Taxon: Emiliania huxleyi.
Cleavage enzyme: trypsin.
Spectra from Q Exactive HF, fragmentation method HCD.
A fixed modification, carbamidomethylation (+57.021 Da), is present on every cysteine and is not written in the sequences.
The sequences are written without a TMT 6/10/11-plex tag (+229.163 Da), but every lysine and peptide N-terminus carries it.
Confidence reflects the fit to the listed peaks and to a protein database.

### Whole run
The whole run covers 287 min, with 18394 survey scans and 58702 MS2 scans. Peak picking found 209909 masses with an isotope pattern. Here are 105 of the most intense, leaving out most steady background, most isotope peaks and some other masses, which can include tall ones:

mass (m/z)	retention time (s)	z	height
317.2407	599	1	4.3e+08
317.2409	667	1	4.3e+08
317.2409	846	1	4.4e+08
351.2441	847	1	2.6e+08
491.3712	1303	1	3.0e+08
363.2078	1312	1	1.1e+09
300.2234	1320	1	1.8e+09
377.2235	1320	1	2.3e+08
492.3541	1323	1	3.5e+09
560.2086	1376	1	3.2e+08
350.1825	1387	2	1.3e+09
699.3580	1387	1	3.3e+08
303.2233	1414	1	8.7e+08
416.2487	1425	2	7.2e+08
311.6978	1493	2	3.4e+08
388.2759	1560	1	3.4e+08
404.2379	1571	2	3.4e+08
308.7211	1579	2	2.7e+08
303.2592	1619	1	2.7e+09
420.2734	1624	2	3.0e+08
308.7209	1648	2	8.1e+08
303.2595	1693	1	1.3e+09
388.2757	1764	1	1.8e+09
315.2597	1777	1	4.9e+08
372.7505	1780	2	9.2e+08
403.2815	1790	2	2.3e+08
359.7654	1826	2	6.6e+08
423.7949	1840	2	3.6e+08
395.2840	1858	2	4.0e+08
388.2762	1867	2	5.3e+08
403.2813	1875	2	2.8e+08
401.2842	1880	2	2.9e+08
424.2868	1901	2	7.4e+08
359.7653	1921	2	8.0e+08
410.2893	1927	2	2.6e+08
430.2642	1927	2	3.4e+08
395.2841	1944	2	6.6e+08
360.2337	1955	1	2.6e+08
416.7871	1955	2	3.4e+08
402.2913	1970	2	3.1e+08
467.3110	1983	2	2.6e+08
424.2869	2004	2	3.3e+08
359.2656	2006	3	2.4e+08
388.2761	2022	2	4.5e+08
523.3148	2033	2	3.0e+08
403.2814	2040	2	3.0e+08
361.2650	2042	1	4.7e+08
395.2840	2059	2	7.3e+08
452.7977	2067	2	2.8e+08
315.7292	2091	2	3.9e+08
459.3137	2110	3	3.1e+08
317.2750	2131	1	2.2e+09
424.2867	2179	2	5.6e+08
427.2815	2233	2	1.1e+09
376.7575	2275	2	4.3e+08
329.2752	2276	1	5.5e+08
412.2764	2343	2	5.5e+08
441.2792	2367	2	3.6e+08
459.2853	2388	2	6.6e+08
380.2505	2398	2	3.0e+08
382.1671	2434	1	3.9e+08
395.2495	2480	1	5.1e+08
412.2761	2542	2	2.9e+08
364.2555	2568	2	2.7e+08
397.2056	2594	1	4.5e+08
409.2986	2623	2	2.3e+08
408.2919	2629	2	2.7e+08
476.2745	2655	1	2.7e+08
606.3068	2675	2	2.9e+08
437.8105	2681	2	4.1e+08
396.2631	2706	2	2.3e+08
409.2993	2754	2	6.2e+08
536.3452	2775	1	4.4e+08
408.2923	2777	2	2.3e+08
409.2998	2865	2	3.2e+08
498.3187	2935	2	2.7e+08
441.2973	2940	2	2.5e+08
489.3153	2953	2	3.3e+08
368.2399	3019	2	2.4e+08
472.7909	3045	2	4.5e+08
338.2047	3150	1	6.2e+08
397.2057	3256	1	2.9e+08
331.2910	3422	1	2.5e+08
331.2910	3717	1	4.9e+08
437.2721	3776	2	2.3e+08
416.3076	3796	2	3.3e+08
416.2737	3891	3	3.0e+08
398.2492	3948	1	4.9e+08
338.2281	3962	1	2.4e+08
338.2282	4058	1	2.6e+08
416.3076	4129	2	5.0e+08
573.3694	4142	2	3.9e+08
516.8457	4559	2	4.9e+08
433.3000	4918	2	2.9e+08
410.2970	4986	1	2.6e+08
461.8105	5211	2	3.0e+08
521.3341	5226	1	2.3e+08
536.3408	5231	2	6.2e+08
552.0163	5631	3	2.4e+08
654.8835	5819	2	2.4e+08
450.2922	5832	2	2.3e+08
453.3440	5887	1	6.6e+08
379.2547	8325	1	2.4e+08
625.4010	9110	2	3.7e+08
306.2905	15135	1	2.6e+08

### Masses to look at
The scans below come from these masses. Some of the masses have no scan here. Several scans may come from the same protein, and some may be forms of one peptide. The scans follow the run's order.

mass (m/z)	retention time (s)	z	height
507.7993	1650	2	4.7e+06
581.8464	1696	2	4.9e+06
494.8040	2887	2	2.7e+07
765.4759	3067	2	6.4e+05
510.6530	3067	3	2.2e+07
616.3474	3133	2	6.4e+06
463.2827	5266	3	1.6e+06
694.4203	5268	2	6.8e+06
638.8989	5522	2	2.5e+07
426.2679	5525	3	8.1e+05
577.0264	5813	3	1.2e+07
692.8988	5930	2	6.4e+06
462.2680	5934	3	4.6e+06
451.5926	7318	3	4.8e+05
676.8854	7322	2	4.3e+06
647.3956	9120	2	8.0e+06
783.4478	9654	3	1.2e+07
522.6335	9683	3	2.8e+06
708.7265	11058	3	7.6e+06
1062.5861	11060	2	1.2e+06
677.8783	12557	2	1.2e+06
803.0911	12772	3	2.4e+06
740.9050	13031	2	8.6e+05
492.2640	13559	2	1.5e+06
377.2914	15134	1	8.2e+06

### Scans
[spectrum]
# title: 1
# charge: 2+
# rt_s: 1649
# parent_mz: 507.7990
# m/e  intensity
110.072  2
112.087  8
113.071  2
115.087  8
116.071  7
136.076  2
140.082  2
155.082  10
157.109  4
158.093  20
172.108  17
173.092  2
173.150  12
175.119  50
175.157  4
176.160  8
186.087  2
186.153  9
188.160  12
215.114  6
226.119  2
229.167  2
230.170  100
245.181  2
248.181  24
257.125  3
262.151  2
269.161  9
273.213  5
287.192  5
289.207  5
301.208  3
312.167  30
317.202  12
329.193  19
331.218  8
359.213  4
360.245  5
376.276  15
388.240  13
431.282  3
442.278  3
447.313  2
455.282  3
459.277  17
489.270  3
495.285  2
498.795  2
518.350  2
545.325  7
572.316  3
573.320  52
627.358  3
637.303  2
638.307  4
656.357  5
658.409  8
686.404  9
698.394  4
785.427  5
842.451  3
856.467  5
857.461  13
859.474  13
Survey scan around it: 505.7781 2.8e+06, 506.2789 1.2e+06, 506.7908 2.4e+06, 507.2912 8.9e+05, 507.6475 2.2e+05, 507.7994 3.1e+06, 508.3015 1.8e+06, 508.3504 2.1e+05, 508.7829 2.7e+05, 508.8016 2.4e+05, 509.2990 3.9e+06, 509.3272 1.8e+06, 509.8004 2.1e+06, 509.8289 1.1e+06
Labelled peaks: 175.119 = y1 +R, 329.193 = y3 +PG, 442.278 = y4 +L, 627.358 = y6 +AN, 698.394 = y7 +A, 317.202 = b1 +S, 388.240 = b2 +A, 459.277 = b3 +A, 573.320 = b4 +N, 686.404 = b5 +L, 157.109 = y1-H2O, 158.093 = y1-NH3, 215.114 = y2-NH3, 312.167 = y3-NH3, 289.207 = a1, 360.245 = a2, 431.282 = a3, 545.325 = a4, 658.409 = a5, 498.795 = prec-H2O++, 155.082 = PG internal, 186.087 = AN internal, 257.125 = AAN internal, 112.087 = immonium R-NH3, 230.170 = intact tag
Suggested sequence: SAANLPGR (0.98)
Source protein: C2 domain-containing protein (EMIHUDRAFT_469061, R1EZ18)

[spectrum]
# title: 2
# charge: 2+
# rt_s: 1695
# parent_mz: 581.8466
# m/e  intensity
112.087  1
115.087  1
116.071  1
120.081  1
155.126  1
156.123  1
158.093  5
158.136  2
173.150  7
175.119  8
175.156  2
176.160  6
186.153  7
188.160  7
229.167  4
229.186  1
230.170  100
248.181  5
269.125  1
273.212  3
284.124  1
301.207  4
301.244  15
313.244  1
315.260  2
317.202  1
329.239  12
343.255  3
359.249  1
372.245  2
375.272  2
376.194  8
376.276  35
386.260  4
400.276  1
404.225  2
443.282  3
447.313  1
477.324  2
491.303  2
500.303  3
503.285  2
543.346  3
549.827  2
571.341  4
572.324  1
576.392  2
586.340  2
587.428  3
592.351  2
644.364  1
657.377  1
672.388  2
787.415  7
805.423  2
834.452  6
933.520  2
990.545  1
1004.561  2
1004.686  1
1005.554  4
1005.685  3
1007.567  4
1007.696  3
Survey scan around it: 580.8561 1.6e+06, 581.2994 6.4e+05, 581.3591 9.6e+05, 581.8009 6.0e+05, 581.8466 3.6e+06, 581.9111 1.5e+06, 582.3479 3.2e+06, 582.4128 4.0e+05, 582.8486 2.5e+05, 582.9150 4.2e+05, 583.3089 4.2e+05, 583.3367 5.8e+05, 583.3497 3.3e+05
Labelled peaks: 376.276 = y1 +K, 491.303 = y2 +D, 592.351 = y3 +T, 834.452 = y7, 329.239 = b1 +V, 386.260 = b2 +G, 443.282 = b3 +G, 500.303 = b4 +G, 571.341 = b5 +A, 672.388 = b6 +T, 787.415 = b7 +D, 359.249 = y1-NH3, 301.244 = a1, 543.346 = a5, 230.170 = intact tag
Suggested sequence: VGGGATDK (0.99)
Source protein: C2 domain-containing protein (EMIHUDRAFT_469061, R1EZ18)

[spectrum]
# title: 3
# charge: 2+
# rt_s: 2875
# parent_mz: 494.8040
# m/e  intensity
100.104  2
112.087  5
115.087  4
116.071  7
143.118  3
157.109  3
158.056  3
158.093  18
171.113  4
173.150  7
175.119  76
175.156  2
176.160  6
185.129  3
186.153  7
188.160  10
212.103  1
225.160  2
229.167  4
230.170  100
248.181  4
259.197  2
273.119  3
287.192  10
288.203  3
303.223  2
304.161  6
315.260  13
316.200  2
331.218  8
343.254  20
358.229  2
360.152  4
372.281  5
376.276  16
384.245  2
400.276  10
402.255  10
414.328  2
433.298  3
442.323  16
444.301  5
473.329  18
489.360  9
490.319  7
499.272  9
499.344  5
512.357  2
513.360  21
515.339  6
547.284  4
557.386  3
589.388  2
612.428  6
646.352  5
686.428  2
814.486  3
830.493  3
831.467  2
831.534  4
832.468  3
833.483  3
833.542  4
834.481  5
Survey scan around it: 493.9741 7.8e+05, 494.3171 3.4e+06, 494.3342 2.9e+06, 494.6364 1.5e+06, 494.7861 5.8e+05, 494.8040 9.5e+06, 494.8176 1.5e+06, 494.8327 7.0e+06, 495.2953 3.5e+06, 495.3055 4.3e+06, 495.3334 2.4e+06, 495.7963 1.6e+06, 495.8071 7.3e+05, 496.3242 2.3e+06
Labelled peaks: 175.119 = y1 +R, 547.284 = y5, 646.352 = y6 +V, 343.254 = b1 +I, 442.323 = b2 +V, 513.360 = b3 +A, 612.428 = b4 +V, 814.486 = b6 +SD, 157.109 = y1-H2O, 158.093 = y1-NH3, 273.119 = y2-NH3, 360.152 = y3-NH3, 315.260 = a1, 414.328 = a2, 112.087 = immonium R-NH3, 230.170 = intact tag
Suggested sequence: IVAVSDR (0.90)
Source protein: Small ribosomal subunit protein uS17c (rps17, Q4G357)

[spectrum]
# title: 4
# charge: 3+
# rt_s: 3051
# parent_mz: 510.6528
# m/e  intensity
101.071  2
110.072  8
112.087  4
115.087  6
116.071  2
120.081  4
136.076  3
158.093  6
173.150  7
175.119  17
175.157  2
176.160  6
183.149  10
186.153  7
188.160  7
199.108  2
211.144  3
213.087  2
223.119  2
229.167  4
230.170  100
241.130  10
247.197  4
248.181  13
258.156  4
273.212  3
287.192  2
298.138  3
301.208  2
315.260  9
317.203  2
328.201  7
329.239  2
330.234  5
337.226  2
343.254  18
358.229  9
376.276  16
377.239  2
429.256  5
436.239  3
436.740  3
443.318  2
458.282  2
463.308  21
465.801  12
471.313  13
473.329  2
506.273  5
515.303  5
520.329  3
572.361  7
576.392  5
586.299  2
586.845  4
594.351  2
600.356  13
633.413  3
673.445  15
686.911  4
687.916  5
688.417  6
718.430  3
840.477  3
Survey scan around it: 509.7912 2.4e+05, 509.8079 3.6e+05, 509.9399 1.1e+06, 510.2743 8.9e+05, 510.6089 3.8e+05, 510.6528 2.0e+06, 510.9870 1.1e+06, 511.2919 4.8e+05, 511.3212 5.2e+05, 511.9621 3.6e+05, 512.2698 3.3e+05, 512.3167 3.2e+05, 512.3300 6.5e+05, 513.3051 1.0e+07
Labelled peaks: 376.276 = y1 +K, 463.308 = y2 +S, 576.392 = y3 +I, 673.445 = y4 +P, 337.226 = y4++, 465.801 = y6++ +TR, 594.351 = y8++ +QE, 343.254 = b1 +I, 471.313 = b2 +Q, 600.356 = b3 +E, 429.256 = b5++ +TR, 840.477 = b5-NH3, 315.260 = a1, 443.318 = a2, 572.361 = a3, 101.071 = immonium Q, 112.087 = immonium R-NH3, 230.170 = intact tag
Suggested sequence: IQETRPISK (0.99)
Source protein: Small ribosomal subunit protein uS17c (rps17, Q4G357)

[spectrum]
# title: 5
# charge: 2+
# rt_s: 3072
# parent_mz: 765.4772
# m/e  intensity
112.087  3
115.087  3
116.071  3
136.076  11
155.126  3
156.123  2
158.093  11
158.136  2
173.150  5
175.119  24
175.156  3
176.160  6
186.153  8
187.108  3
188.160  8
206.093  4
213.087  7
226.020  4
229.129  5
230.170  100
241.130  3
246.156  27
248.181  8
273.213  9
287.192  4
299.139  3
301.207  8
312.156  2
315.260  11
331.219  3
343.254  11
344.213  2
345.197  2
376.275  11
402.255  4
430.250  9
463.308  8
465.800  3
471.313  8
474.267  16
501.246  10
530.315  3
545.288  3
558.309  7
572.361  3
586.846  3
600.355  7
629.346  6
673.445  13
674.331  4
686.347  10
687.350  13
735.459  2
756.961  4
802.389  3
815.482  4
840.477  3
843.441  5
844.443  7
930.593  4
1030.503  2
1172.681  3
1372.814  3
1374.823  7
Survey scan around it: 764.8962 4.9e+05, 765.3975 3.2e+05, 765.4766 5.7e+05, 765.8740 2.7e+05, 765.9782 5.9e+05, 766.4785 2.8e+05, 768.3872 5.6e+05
The same neutral mass as scan 4, at another charge and at about the same time. Shared peaks include scan 4's b1, b2, b3, y1, y2, y4 and y6++.
Labelled peaks: 376.275 = y1 +K, 463.308 = y2 +S, 673.445 = y4 +PI, 930.593 = y6 +TR, 465.800 = y6++, 343.254 = b1 +I, 471.313 = b2 +Q, 600.355 = b3 +E, 840.477 = b5-NH3, 315.260 = a1, 572.361 = a3, 756.961 = prec-NH3++, 112.087 = immonium R-NH3, 230.170 = intact tag
Suggested sequence: IQETRPISK (0.98)
Source protein: Small ribosomal subunit protein uS17c (rps17, Q4G357)
Apparently also in the isolation window: AEQAVDPDVEAR/2 at m/z 764.90, with 175.119 = y1, 246.156 = y2, 430.250 = b2, 474.267 = y4, 558.309 = b3, 629.346 = b4, 686.347 = y6, 843.441 = b6

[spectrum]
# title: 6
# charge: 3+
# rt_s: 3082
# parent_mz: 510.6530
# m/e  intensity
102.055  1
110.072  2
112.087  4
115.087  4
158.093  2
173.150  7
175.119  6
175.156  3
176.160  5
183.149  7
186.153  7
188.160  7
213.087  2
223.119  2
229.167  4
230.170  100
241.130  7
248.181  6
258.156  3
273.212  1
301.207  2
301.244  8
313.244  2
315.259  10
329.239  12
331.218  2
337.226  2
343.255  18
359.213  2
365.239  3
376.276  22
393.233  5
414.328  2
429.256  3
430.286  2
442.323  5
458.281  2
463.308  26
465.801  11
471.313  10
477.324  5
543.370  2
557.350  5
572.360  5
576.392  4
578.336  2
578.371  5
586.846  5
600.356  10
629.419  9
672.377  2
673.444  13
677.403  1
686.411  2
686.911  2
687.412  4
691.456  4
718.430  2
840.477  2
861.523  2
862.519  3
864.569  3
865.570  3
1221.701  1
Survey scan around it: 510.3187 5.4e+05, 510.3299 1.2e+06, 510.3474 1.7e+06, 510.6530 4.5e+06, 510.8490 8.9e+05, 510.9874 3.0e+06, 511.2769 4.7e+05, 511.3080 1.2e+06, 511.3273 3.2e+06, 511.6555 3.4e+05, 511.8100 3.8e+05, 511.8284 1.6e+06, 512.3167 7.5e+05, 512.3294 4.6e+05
The same precursor as scan 4. Recurring here: scan 4's b3, b5++, y1, y2, y3, y4, y4++ and y6++.
Labelled peaks: 376.276 = y1 +K, 463.308 = y2 +S, 576.392 = y3 +I, 673.444 = y4 +P, 337.226 = y4++, 465.801 = y6++ +TR, 343.255 = b1 +I, 471.313 = b2 +Q, 600.356 = b3 +E, 429.256 = b5++ +TR, 840.477 = b5-NH3, 315.259 = a1, 572.360 = a3, 102.055 = immonium E, 112.087 = immonium R-NH3, 230.170 = intact tag
Suggested sequence: IQETRPISK (0.99)
Source protein: Small ribosomal subunit protein uS17c (rps17, Q4G357)

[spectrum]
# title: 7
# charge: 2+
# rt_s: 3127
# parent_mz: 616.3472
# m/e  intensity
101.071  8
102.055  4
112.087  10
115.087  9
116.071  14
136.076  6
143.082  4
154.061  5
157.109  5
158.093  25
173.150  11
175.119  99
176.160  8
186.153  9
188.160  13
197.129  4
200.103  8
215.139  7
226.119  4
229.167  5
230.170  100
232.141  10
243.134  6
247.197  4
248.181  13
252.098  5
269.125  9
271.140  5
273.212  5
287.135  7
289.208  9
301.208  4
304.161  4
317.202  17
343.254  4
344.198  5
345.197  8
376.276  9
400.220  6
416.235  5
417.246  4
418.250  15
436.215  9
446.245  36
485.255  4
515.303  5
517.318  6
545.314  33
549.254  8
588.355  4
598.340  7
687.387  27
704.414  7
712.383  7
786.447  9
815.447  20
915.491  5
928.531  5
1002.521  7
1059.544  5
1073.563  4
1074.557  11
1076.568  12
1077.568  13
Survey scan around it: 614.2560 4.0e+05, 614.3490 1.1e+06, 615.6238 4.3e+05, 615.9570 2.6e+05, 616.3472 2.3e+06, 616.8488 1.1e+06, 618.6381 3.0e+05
Labelled peaks: 175.119 = y1 +R, 304.161 = y2 +E, 417.246 = y3 +L, 786.447 = y7, 915.491 = y8 +E, 317.202 = b1 +S, 446.245 = b2 +E, 545.314 = b3 +V, 687.387 = b5 +AA, 815.447 = b6 +Q, 928.531 = b7 +L, 157.109 = y1-H2O, 158.093 = y1-NH3, 287.135 = y2-NH3, 400.220 = y3-NH3, 598.340 = b4-H2O, 289.208 = a1, 418.250 = a2, 517.318 = a3, 115.087 = AA-CO internal, 143.082 = AA internal, 200.103 = AQ internal, 215.139 = LE-CO internal, 243.134 = LE internal, 271.140 = AAQ internal, 101.071 = immonium Q, 102.055 = immonium E, 112.087 = immonium R-NH3, 230.170 = intact tag
Suggested sequence: SEVAAQLER (0.99)
Source protein: Thioredoxin domain-containing protein (EMIHUDRAFT_210547, R1DZL8)

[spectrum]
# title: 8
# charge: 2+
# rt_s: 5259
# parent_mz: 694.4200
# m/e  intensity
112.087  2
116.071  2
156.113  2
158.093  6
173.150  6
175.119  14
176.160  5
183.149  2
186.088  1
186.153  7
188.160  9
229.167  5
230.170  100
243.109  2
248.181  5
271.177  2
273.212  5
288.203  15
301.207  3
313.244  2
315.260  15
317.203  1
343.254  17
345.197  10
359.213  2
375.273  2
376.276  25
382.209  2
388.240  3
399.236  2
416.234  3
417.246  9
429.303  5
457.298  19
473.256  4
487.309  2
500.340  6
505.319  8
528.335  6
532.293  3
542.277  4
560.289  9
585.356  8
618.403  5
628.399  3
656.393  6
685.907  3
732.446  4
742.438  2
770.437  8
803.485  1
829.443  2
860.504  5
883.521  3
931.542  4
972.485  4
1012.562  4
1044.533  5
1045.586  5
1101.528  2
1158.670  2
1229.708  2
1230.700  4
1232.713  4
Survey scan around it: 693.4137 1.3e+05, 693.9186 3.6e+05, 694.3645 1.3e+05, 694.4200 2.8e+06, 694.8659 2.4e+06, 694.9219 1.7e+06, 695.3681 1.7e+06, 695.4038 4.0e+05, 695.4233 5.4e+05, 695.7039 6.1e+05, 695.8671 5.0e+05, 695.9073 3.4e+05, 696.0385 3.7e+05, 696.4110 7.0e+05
Labelled peaks: 376.276 = y1 +K, 505.319 = y2 +E, 618.403 = y3 +L, 732.446 = y4 +N, 803.485 = y5 +A, 860.504 = y6 +G, 931.542 = y7 +A, 1045.586 = y8 +N, 343.254 = b1 +L, 457.298 = b2 +N, 528.335 = b3 +A, 585.356 = b4 +G, 656.393 = b5 +A, 770.437 = b6 +N, 883.521 = b7 +L, 1012.562 = b8 +E, 487.309 = y2-H2O, 315.260 = a1, 429.303 = a2, 500.340 = a3, 628.399 = a5, 742.438 = a6, 685.907 = prec-NH3++, 243.109 = NAG internal, 230.170 = intact tag
Suggested sequence: LNAGANLEK (0.99)
Source protein: C2 domain-containing protein (EMIHUDRAFT_469061, R1EZ18)

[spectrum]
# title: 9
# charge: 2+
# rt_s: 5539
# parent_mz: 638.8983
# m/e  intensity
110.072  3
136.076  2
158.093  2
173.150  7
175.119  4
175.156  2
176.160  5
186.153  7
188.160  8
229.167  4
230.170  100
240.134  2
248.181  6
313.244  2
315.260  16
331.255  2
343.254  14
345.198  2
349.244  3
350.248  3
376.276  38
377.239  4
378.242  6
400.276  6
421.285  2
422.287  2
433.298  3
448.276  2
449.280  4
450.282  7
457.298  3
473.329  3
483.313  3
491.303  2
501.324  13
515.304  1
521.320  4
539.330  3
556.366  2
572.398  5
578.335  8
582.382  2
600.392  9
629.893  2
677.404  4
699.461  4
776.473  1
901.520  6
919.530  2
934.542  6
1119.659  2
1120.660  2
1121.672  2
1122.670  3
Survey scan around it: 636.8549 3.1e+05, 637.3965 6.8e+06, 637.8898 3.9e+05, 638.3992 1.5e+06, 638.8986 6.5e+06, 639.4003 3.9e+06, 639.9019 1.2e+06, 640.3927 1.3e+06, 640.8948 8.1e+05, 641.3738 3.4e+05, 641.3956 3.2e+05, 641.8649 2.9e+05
Labelled peaks: 376.276 = y1 +K, 491.303 = y2 +D, 578.335 = y3 +S, 677.404 = y4 +V, 776.473 = y5 +V, 934.542 = y7 +GT, 343.254 = b1 +I, 400.276 = b2 +G, 501.324 = b3 +T, 600.392 = b4 +V, 699.461 = b5 +V, 901.520 = b7 +SD, 483.313 = b3-H2O, 582.382 = b4-H2O, 315.260 = a1, 473.329 = a3, 572.398 = a4, 629.893 = prec-H2O++, 230.170 = intact tag
Suggested sequence: IGTVVSDK (0.99)
Source protein: Small ribosomal subunit protein uS17c (rps17, Q4G357)

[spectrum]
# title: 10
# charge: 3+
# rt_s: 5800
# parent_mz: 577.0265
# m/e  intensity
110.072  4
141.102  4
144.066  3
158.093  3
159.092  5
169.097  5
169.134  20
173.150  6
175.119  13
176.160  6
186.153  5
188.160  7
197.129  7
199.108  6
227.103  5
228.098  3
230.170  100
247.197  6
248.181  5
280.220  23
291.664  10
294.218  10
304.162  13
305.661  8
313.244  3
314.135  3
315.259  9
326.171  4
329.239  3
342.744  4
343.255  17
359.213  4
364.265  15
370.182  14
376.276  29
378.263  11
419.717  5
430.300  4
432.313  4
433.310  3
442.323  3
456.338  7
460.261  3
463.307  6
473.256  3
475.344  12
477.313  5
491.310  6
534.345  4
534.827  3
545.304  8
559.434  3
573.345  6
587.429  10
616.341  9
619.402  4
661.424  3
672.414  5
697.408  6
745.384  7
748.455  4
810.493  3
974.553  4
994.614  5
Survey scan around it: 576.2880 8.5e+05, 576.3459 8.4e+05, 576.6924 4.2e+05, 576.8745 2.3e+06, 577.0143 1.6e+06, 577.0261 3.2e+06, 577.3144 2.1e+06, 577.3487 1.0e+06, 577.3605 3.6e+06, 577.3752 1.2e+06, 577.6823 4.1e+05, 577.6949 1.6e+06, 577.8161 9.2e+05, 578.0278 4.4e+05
Labelled peaks: 376.276 = y1 +K, 475.344 = y2 +V, 661.424 = y3 +W, 748.455 = y4 +S, 974.553 = y6 +PE, 587.429 = b1 +K, 294.218 = b1++, 342.744 = b2++ +P, 378.263 = b3++ +A, 491.310 = b5++ +PE, 534.827 = b6++ +S, 559.434 = a1, 159.092 = immonium W, 230.170 = intact tag
Suggested sequence: KPAPESWVK (0.99)
Source protein: C2 domain-containing protein (EMIHUDRAFT_469061, R1EZ18)

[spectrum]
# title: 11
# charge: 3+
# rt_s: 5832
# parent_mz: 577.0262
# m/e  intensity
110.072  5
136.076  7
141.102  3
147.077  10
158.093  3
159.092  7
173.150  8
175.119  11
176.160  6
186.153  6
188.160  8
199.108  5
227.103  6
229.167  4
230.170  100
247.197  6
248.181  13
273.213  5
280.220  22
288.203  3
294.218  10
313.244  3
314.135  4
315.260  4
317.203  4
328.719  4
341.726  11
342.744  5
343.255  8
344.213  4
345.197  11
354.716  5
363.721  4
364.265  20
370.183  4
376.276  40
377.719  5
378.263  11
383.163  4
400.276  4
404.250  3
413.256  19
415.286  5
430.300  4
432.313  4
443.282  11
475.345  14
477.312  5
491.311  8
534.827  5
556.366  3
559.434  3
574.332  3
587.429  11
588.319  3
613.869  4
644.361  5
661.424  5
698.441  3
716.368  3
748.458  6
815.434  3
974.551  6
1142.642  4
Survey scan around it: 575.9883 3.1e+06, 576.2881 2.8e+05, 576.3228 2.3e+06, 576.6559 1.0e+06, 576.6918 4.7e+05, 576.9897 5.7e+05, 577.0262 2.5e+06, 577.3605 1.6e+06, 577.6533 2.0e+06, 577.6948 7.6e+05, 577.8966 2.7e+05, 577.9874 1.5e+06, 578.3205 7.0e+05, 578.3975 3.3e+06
Same precursor as scan 10. Shared peaks include scan 10's b3++, b5++, b6++, y1, y2, y3, y4 and y6.
Labelled peaks: 376.276 = y1 +K, 475.345 = y2 +V, 661.424 = y3 +W, 748.458 = y4 +S, 974.551 = y6 +PE, 1142.642 = y8 +PA, 587.429 = b1 +K, 294.218 = b1++, 342.744 = b2++ +P, 378.263 = b3++ +A, 491.311 = b5++ +PE, 534.827 = b6++ +S, 559.434 = a1, 314.135 = PES internal, 159.092 = immonium W, 230.170 = intact tag
Suggested sequence: KPAPESWVK (0.99)
Source protein: C2 domain-containing protein (EMIHUDRAFT_469061, R1EZ18)

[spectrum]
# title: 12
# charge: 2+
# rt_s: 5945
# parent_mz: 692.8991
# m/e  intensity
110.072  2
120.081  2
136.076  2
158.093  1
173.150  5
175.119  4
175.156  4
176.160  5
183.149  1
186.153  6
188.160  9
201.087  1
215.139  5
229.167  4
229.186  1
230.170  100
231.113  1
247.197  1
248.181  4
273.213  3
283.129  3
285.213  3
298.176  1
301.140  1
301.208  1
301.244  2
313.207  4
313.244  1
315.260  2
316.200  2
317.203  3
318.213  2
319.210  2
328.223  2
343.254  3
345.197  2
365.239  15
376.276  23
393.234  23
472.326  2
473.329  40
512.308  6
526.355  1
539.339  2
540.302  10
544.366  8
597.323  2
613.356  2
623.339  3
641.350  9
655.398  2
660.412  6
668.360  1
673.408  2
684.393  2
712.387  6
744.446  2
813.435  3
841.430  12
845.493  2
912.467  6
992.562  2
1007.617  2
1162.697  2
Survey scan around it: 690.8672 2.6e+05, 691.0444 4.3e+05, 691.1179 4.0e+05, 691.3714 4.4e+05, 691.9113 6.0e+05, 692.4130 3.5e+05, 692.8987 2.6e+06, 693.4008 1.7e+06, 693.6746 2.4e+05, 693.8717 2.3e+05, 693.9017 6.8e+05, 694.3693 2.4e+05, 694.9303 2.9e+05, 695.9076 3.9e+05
Labelled peaks: 376.276 = y1 +K, 473.329 = y2 +P, 544.366 = y3 +A, 673.408 = y4 +E, 744.446 = y5 +A, 845.493 = y6 +T, 992.562 = y7 +F, 393.234 = b1 +Y, 540.302 = b2 +F, 641.350 = b3 +T, 712.387 = b4 +A, 841.430 = b5 +E, 912.467 = b6 +A, 526.355 = y3-H2O, 655.398 = y4-H2O, 623.339 = b3-H2O, 365.239 = a1, 512.308 = a2, 613.356 = a3, 684.393 = a4, 813.435 = a5, 201.087 = AE internal, 120.081 = immonium F, 136.076 = immonium Y, 230.170 = intact tag
Suggested sequence: YFTAEAPK (0.99)
Source protein: Thioredoxin domain-containing protein (EMIHUDRAFT_210547, R1DZL8)

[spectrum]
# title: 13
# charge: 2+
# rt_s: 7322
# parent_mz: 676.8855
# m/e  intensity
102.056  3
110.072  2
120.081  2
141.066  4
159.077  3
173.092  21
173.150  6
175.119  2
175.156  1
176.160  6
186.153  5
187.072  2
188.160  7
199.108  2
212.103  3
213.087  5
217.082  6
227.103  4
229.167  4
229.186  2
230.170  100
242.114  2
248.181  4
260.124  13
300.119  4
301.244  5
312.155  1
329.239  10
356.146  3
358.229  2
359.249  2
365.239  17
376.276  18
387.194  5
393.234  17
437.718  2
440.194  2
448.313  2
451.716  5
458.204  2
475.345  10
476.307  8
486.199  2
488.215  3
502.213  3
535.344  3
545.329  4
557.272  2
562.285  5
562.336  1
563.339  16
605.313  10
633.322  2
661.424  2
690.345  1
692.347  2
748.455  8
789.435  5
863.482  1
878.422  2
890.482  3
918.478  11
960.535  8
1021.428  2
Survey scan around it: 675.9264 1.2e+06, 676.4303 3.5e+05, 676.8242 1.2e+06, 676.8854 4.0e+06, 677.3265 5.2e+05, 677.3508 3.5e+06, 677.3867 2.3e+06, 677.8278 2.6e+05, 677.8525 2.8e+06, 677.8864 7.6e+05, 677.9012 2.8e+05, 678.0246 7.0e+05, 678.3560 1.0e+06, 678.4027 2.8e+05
Labelled peaks: 376.276 = y1 +K, 475.345 = y2 +V, 661.424 = y3 +W, 748.455 = y4 +S, 863.482 = y5 +D, 960.535 = y6 +P, 393.234 = b1 +Y, 605.313 = b3 +PD, 692.347 = b4 +S, 878.422 = b5 +W, 359.249 = y1-NH3, 365.239 = a1, 300.119 = PDS internal, 486.199 = PDSW internal, 488.215 = DSWV internal, 230.170 = intact tag
Suggested sequence: YPDSWVK (0.99)
Source protein: C2 domain-containing protein (EMIHUDRAFT_469061, R1EZ18)

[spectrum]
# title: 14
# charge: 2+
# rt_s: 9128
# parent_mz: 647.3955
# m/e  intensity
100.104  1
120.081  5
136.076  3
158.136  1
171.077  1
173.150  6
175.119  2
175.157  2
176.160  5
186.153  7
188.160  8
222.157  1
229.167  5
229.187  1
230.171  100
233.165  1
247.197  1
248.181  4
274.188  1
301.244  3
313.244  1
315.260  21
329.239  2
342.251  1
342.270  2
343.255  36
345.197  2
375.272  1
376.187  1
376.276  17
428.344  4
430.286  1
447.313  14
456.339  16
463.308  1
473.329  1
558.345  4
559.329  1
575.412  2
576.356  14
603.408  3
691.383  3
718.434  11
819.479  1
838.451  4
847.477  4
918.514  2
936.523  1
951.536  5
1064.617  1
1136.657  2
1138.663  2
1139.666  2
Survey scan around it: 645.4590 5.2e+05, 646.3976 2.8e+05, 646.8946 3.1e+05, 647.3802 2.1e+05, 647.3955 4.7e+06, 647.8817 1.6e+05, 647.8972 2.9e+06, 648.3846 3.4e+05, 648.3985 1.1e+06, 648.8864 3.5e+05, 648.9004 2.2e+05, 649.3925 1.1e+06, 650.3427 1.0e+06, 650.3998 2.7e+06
Labelled peaks: 376.276 = y1 +K, 447.313 = y2 +A, 576.356 = y3 +E, 691.383 = y4 +D, 838.451 = y5 +F, 951.536 = y6 +L, 343.255 = b1 +L, 456.339 = b2 +L, 603.408 = b3 +F, 718.434 = b4 +D, 847.477 = b5 +E, 918.514 = b6 +A, 430.286 = y2-NH3, 558.345 = y3-H2O, 559.329 = y3-NH3, 315.260 = a1, 428.344 = a2, 575.412 = a3, 819.479 = a5, 376.187 = LFD internal, 120.081 = immonium F, 230.171 = intact tag
Suggested sequence: LLFDEAK (0.99)
Source protein: C2 domain-containing protein (EMIHUDRAFT_469061, R1EZ18)

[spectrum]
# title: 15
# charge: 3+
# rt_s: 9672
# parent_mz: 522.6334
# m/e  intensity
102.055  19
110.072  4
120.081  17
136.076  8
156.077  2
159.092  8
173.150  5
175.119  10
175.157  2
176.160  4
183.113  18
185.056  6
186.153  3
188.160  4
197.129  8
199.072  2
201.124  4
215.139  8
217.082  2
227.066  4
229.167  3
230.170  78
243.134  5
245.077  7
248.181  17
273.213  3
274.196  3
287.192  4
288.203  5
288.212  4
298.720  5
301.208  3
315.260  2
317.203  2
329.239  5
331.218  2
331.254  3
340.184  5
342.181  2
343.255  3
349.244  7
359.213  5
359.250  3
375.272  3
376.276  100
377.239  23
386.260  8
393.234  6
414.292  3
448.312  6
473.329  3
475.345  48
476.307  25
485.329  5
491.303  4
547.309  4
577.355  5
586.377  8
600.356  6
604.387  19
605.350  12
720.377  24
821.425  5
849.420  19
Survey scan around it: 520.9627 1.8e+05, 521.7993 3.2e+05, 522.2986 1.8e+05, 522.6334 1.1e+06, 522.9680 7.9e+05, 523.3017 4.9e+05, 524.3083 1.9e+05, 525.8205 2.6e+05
Labelled peaks: 376.276 = y1 +K, 475.345 = y2 +V, 604.387 = y3 +E, 377.239 = b1 +F, 476.307 = b2 +V, 605.350 = b3 +E, 720.377 = b4 +D, 849.420 = b5 +E, 359.250 = y1-NH3, 586.377 = y3-H2O, 349.244 = a1, 448.312 = a2, 577.355 = a3, 821.425 = a5, 215.139 = EL-CO internal, 217.082 = ED-CO internal, 227.066 = ED-H2O internal, 243.134 = EL internal, 245.077 = ED internal, 102.055 = immonium E, 120.081 = immonium F, 230.170 = intact tag
Suggested sequence: FVEDELEVK (0.99)
Source protein: Thioredoxin domain-containing protein (EMIHUDRAFT_210547, R1DZL8)

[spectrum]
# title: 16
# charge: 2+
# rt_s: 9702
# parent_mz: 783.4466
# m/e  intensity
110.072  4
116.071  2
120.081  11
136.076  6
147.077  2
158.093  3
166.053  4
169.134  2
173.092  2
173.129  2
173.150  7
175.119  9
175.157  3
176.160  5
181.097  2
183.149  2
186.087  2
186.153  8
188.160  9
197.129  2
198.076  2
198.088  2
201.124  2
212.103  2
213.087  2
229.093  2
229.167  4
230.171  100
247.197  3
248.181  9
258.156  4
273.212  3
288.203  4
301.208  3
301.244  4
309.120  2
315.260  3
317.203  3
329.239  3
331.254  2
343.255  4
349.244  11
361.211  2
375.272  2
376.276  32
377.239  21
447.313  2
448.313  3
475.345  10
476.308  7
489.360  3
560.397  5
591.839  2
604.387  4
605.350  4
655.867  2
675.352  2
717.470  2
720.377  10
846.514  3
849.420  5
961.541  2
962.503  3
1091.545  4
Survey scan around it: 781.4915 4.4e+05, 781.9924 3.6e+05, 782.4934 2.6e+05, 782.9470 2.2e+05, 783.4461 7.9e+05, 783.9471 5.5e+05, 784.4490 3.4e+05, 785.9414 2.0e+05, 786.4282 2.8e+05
Same neutral mass as scan 15, at another charge and at about the same time. Recurring here: scan 15's b1, b2, b3, b4, b5, y1, y2 and y3.
Labelled peaks: 376.276 = y1 +K, 475.345 = y2 +V, 604.387 = y3 +E, 717.470 = y4 +L, 846.514 = y5 +E, 961.541 = y6 +D, 377.239 = b1 +F, 476.308 = b2 +V, 605.350 = b3 +E, 720.377 = b4 +D, 849.420 = b5 +E, 962.503 = b6 +L, 1091.545 = b7 +E, 349.244 = a1, 448.313 = a2, 120.081 = immonium F, 230.171 = intact tag
Suggested sequence: FVEDELEVK (0.99)
Source protein: Thioredoxin domain-containing protein (EMIHUDRAFT_210547, R1DZL8)

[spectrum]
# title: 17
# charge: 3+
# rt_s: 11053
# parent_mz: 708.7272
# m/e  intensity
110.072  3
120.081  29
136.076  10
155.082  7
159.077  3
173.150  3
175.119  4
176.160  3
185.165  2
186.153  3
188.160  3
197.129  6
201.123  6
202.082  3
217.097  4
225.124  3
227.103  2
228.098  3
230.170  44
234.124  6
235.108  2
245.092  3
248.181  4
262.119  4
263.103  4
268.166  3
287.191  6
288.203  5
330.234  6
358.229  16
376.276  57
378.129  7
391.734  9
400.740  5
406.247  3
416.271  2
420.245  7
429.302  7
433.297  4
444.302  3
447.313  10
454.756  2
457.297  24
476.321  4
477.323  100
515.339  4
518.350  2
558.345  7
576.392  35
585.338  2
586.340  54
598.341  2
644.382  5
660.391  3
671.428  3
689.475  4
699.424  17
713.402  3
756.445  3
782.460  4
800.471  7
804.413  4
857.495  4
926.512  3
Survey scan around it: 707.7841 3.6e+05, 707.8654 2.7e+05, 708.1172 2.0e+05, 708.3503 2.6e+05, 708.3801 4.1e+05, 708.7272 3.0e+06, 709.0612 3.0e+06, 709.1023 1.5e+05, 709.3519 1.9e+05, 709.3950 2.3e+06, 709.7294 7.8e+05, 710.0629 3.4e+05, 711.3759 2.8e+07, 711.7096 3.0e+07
Labelled peaks: 376.276 = y1 +K, 477.323 = y2 +T, 576.392 = y3 +V, 689.475 = y4 +L, 287.191 = b1 +G, 358.229 = b2 +A, 457.297 = b3 +V, 586.340 = b4 +E, 699.424 = b5 +L, 800.471 = b6 +T, 857.495 = b7 +G, 782.460 = b6-H2O, 926.512 = b8-H2O, 330.234 = a2, 429.302 = a3, 558.345 = a4, 671.428 = a5, 159.077 = TG internal, 201.123 = VT internal, 202.082 = SN internal, 234.124 = NF-CO internal, 235.108 = FD-CO internal, 262.119 = NF internal, 263.103 = FD internal, 378.129 = FDD internal, 120.081 = immonium F, 230.170 = intact tag
Suggested sequence: GAVELTGSNFDDLVTK (0.99)
Source protein: Thioredoxin domain-containing protein (EMIHUDRAFT_210547, R1DZL8)

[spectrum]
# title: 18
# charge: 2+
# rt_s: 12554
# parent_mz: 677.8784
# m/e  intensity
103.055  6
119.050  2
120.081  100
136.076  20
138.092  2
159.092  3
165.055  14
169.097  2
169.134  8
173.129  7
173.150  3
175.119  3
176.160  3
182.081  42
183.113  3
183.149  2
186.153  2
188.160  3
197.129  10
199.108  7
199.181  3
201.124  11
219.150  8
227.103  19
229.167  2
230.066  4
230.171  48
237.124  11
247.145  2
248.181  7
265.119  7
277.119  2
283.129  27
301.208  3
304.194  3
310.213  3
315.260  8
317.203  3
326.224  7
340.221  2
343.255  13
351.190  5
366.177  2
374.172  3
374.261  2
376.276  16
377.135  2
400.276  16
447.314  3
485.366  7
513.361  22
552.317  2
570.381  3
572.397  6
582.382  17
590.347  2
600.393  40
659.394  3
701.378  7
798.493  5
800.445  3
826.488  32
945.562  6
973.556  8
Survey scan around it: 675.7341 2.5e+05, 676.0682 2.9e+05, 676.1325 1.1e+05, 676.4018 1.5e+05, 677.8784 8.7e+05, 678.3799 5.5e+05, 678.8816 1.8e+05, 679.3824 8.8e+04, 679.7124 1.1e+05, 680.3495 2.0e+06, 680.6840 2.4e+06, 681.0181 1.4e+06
Labelled peaks: 182.081 = y1 +Y, 283.129 = y2 +T, 343.255 = b1 +I, 400.276 = b2 +G, 513.361 = b3 +L, 600.393 = b4 +S, 826.488 = b6 +PE, 973.556 = b7 +F, 265.119 = y2-H2O, 582.382 = b4-H2O, 315.260 = a1, 485.366 = a3, 572.397 = a4, 798.493 = a6, 945.562 = a7, 173.129 = LS-CO internal, 183.113 = LS-H2O internal, 199.108 = PE-CO internal, 201.124 = LS internal, 219.150 = FV-CO internal, 227.103 = PE internal, 247.145 = FV internal, 277.119 = EF internal, 374.172 = PEF internal, 120.081 = immonium F, 136.076 = immonium Y, 230.171 = intact tag
Suggested sequence: IGLSPEFVTY (0.99)
Source protein: C2 domain-containing protein (EMIHUDRAFT_469061, R1EZ18)

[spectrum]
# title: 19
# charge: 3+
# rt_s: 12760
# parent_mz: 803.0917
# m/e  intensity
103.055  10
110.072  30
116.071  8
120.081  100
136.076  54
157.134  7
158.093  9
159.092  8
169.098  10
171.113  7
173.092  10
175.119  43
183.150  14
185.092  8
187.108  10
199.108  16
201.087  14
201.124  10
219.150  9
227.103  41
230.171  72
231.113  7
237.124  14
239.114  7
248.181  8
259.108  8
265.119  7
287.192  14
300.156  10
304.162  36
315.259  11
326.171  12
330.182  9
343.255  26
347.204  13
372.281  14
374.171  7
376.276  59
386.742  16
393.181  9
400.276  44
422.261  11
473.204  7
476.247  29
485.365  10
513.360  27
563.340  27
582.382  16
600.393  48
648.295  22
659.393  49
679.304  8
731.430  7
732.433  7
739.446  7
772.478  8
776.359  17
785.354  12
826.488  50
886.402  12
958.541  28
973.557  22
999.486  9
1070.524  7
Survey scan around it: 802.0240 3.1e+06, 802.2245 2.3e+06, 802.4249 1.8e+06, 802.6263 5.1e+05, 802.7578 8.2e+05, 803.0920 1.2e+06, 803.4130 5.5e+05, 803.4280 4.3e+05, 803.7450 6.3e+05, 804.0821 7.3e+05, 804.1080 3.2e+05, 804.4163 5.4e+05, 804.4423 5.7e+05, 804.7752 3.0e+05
Labelled peaks: 175.119 = y1 +R, 347.204 = y3 +AT, 476.247 = y4 +E, 648.295 = y6 +GD, 785.354 = y7 +H, 393.181 = y7++, 886.402 = y8 +T, 999.486 = y9 +L, 1070.524 = y10 +A, 343.255 = b1 +I, 400.276 = b2 +G, 513.360 = b3 +L, 600.393 = b4 +S, 826.488 = b6 +PE, 973.557 = b7 +F, 158.093 = y1-NH3, 582.382 = b4-H2O, 315.259 = a1, 372.281 = a2, 485.365 = a3, 171.113 = GL internal, 173.092 = AT internal, 185.092 = SP internal, 199.108 = PE-CO internal, 201.087 = EA internal, 201.124 = LS internal, 227.103 = PE internal, 237.124 = TY-CO internal, 239.114 = TH internal, 265.119 = TY internal, 374.171 = PEF internal, 110.072 = immonium H, 120.081 = immonium F, 136.076 = immonium Y, 230.171 = intact tag
Suggested sequence: IGLSPEFVTYALTHGDEATR selected as M+1 (0.99)
Source protein: C2 domain-containing protein (EMIHUDRAFT_469061, R1EZ18)

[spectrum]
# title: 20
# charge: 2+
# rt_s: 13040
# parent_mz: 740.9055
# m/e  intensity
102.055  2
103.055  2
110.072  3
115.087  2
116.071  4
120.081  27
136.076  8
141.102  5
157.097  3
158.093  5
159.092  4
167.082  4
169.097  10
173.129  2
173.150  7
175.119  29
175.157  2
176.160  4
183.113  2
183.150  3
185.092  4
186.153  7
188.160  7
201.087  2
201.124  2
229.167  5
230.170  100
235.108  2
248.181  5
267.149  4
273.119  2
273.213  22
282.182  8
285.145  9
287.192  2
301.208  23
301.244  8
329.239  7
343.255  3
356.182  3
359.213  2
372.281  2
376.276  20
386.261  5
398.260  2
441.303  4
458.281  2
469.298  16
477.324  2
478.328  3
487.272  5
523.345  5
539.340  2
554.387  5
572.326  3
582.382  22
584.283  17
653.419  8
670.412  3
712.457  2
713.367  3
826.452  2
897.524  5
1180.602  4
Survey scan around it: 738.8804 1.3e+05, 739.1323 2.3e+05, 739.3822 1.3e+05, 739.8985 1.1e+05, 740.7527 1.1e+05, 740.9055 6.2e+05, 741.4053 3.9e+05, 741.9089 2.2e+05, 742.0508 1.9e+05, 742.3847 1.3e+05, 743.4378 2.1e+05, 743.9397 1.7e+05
Labelled peaks: 175.119 = y1 +R, 584.283 = y4 +FFD, 1180.602 = y10, 301.208 = b1 +A, 398.260 = b2 +P, 469.298 = b3 +A, 582.382 = b4 +L, 897.524 = b7 +LSD, 158.093 = y1-NH3, 273.119 = y2-NH3, 273.213 = a1, 441.303 = a3, 554.387 = a4, 282.182 = PAL internal, 120.081 = immonium F, 230.170 = intact tag
Suggested sequence: APALLSDFFDR (0.99)
Source protein: Derlin (EHUX00137_LOCUS25209, R1CIZ1)

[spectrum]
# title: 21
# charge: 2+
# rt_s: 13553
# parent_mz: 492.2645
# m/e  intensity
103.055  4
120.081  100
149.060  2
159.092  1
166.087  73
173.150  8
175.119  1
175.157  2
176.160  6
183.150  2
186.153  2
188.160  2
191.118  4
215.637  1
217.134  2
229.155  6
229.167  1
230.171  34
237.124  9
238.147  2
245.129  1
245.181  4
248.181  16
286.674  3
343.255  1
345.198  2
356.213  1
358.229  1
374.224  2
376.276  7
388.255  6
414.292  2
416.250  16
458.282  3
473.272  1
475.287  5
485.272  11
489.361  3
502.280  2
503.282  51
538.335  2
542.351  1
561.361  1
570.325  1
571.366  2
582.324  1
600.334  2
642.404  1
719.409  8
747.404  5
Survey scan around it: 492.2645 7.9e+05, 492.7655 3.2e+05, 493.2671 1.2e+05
Labelled peaks: none
Suggested sequence: no peptide assigned

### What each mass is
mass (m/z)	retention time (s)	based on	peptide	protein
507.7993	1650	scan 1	SAANLPGR	C2 domain-containing protein (R1EZ18)
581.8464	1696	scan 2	VGGGATDK	C2 domain-containing protein (R1EZ18)
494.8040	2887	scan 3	IVAVSDR	rps17
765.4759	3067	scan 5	IQETRPISK	rps17
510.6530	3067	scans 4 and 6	IQETRPISK	rps17
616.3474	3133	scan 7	SEVAAQLER	Thioredoxin domain-containing protein (R1DZL8)
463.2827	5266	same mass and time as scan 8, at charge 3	LNAGANLEK	C2 domain-containing protein (R1EZ18)
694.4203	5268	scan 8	LNAGANLEK	C2 domain-containing protein (R1EZ18)
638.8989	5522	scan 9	IGTVVSDK	rps17
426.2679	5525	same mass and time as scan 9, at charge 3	IGTVVSDK	rps17
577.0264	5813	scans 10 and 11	KPAPESWVK	C2 domain-containing protein (R1EZ18)
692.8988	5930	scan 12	YFTAEAPK	Thioredoxin domain-containing protein (R1DZL8)
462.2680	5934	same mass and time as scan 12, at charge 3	YFTAEAPK	Thioredoxin domain-containing protein (R1DZL8)
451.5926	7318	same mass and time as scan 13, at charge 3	YPDSWVK	C2 domain-containing protein (R1EZ18)
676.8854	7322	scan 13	YPDSWVK	C2 domain-containing protein (R1EZ18)
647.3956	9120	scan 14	LLFDEAK	C2 domain-containing protein (R1EZ18)
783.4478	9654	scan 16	FVEDELEVK	Thioredoxin domain-containing protein (R1DZL8)
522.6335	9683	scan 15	FVEDELEVK	Thioredoxin domain-containing protein (R1DZL8)
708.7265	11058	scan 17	GAVELTGSNFDDLVTK	Thioredoxin domain-containing protein (R1DZL8)
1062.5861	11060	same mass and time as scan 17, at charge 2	GAVELTGSNFDDLVTK	Thioredoxin domain-containing protein (R1DZL8)
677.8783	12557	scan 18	IGLSPEFVTY	C2 domain-containing protein (R1EZ18)
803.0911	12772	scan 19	IGLSPEFVTYALTHGDEATR selected as M+1	C2 domain-containing protein (R1EZ18)
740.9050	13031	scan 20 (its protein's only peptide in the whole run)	APALLSDFFDR	Derlin (R1CIZ1) (rests on one peptide)
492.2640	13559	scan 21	unknown	-
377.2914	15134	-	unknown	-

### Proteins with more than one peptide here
- Scans 1, 2, 8, 10, 11, 13, 14, 18 and 19: 8 peptides of C2 domain-containing protein (EMIHUDRAFT_469061, R1EZ18). These scans cover residues 16-24, 57-64, 71-79, 189-203, 250-256 and 267-286 of its 543 residues.
- Scans 3, 4, 5, 6 and 9: 3 peptides of Small ribosomal subunit protein uS17c (rps17, Q4G357). These scans cover residues 7-14, 20-26 and 59-67 of its 82 residues.
- Scans 7, 12, 15, 16 and 17: 4 peptides of Thioredoxin domain-containing protein (EMIHUDRAFT_210547, R1DZL8). These scans cover residues 17-32, 83-90, 106-114 and 142-150 of its 167 residues.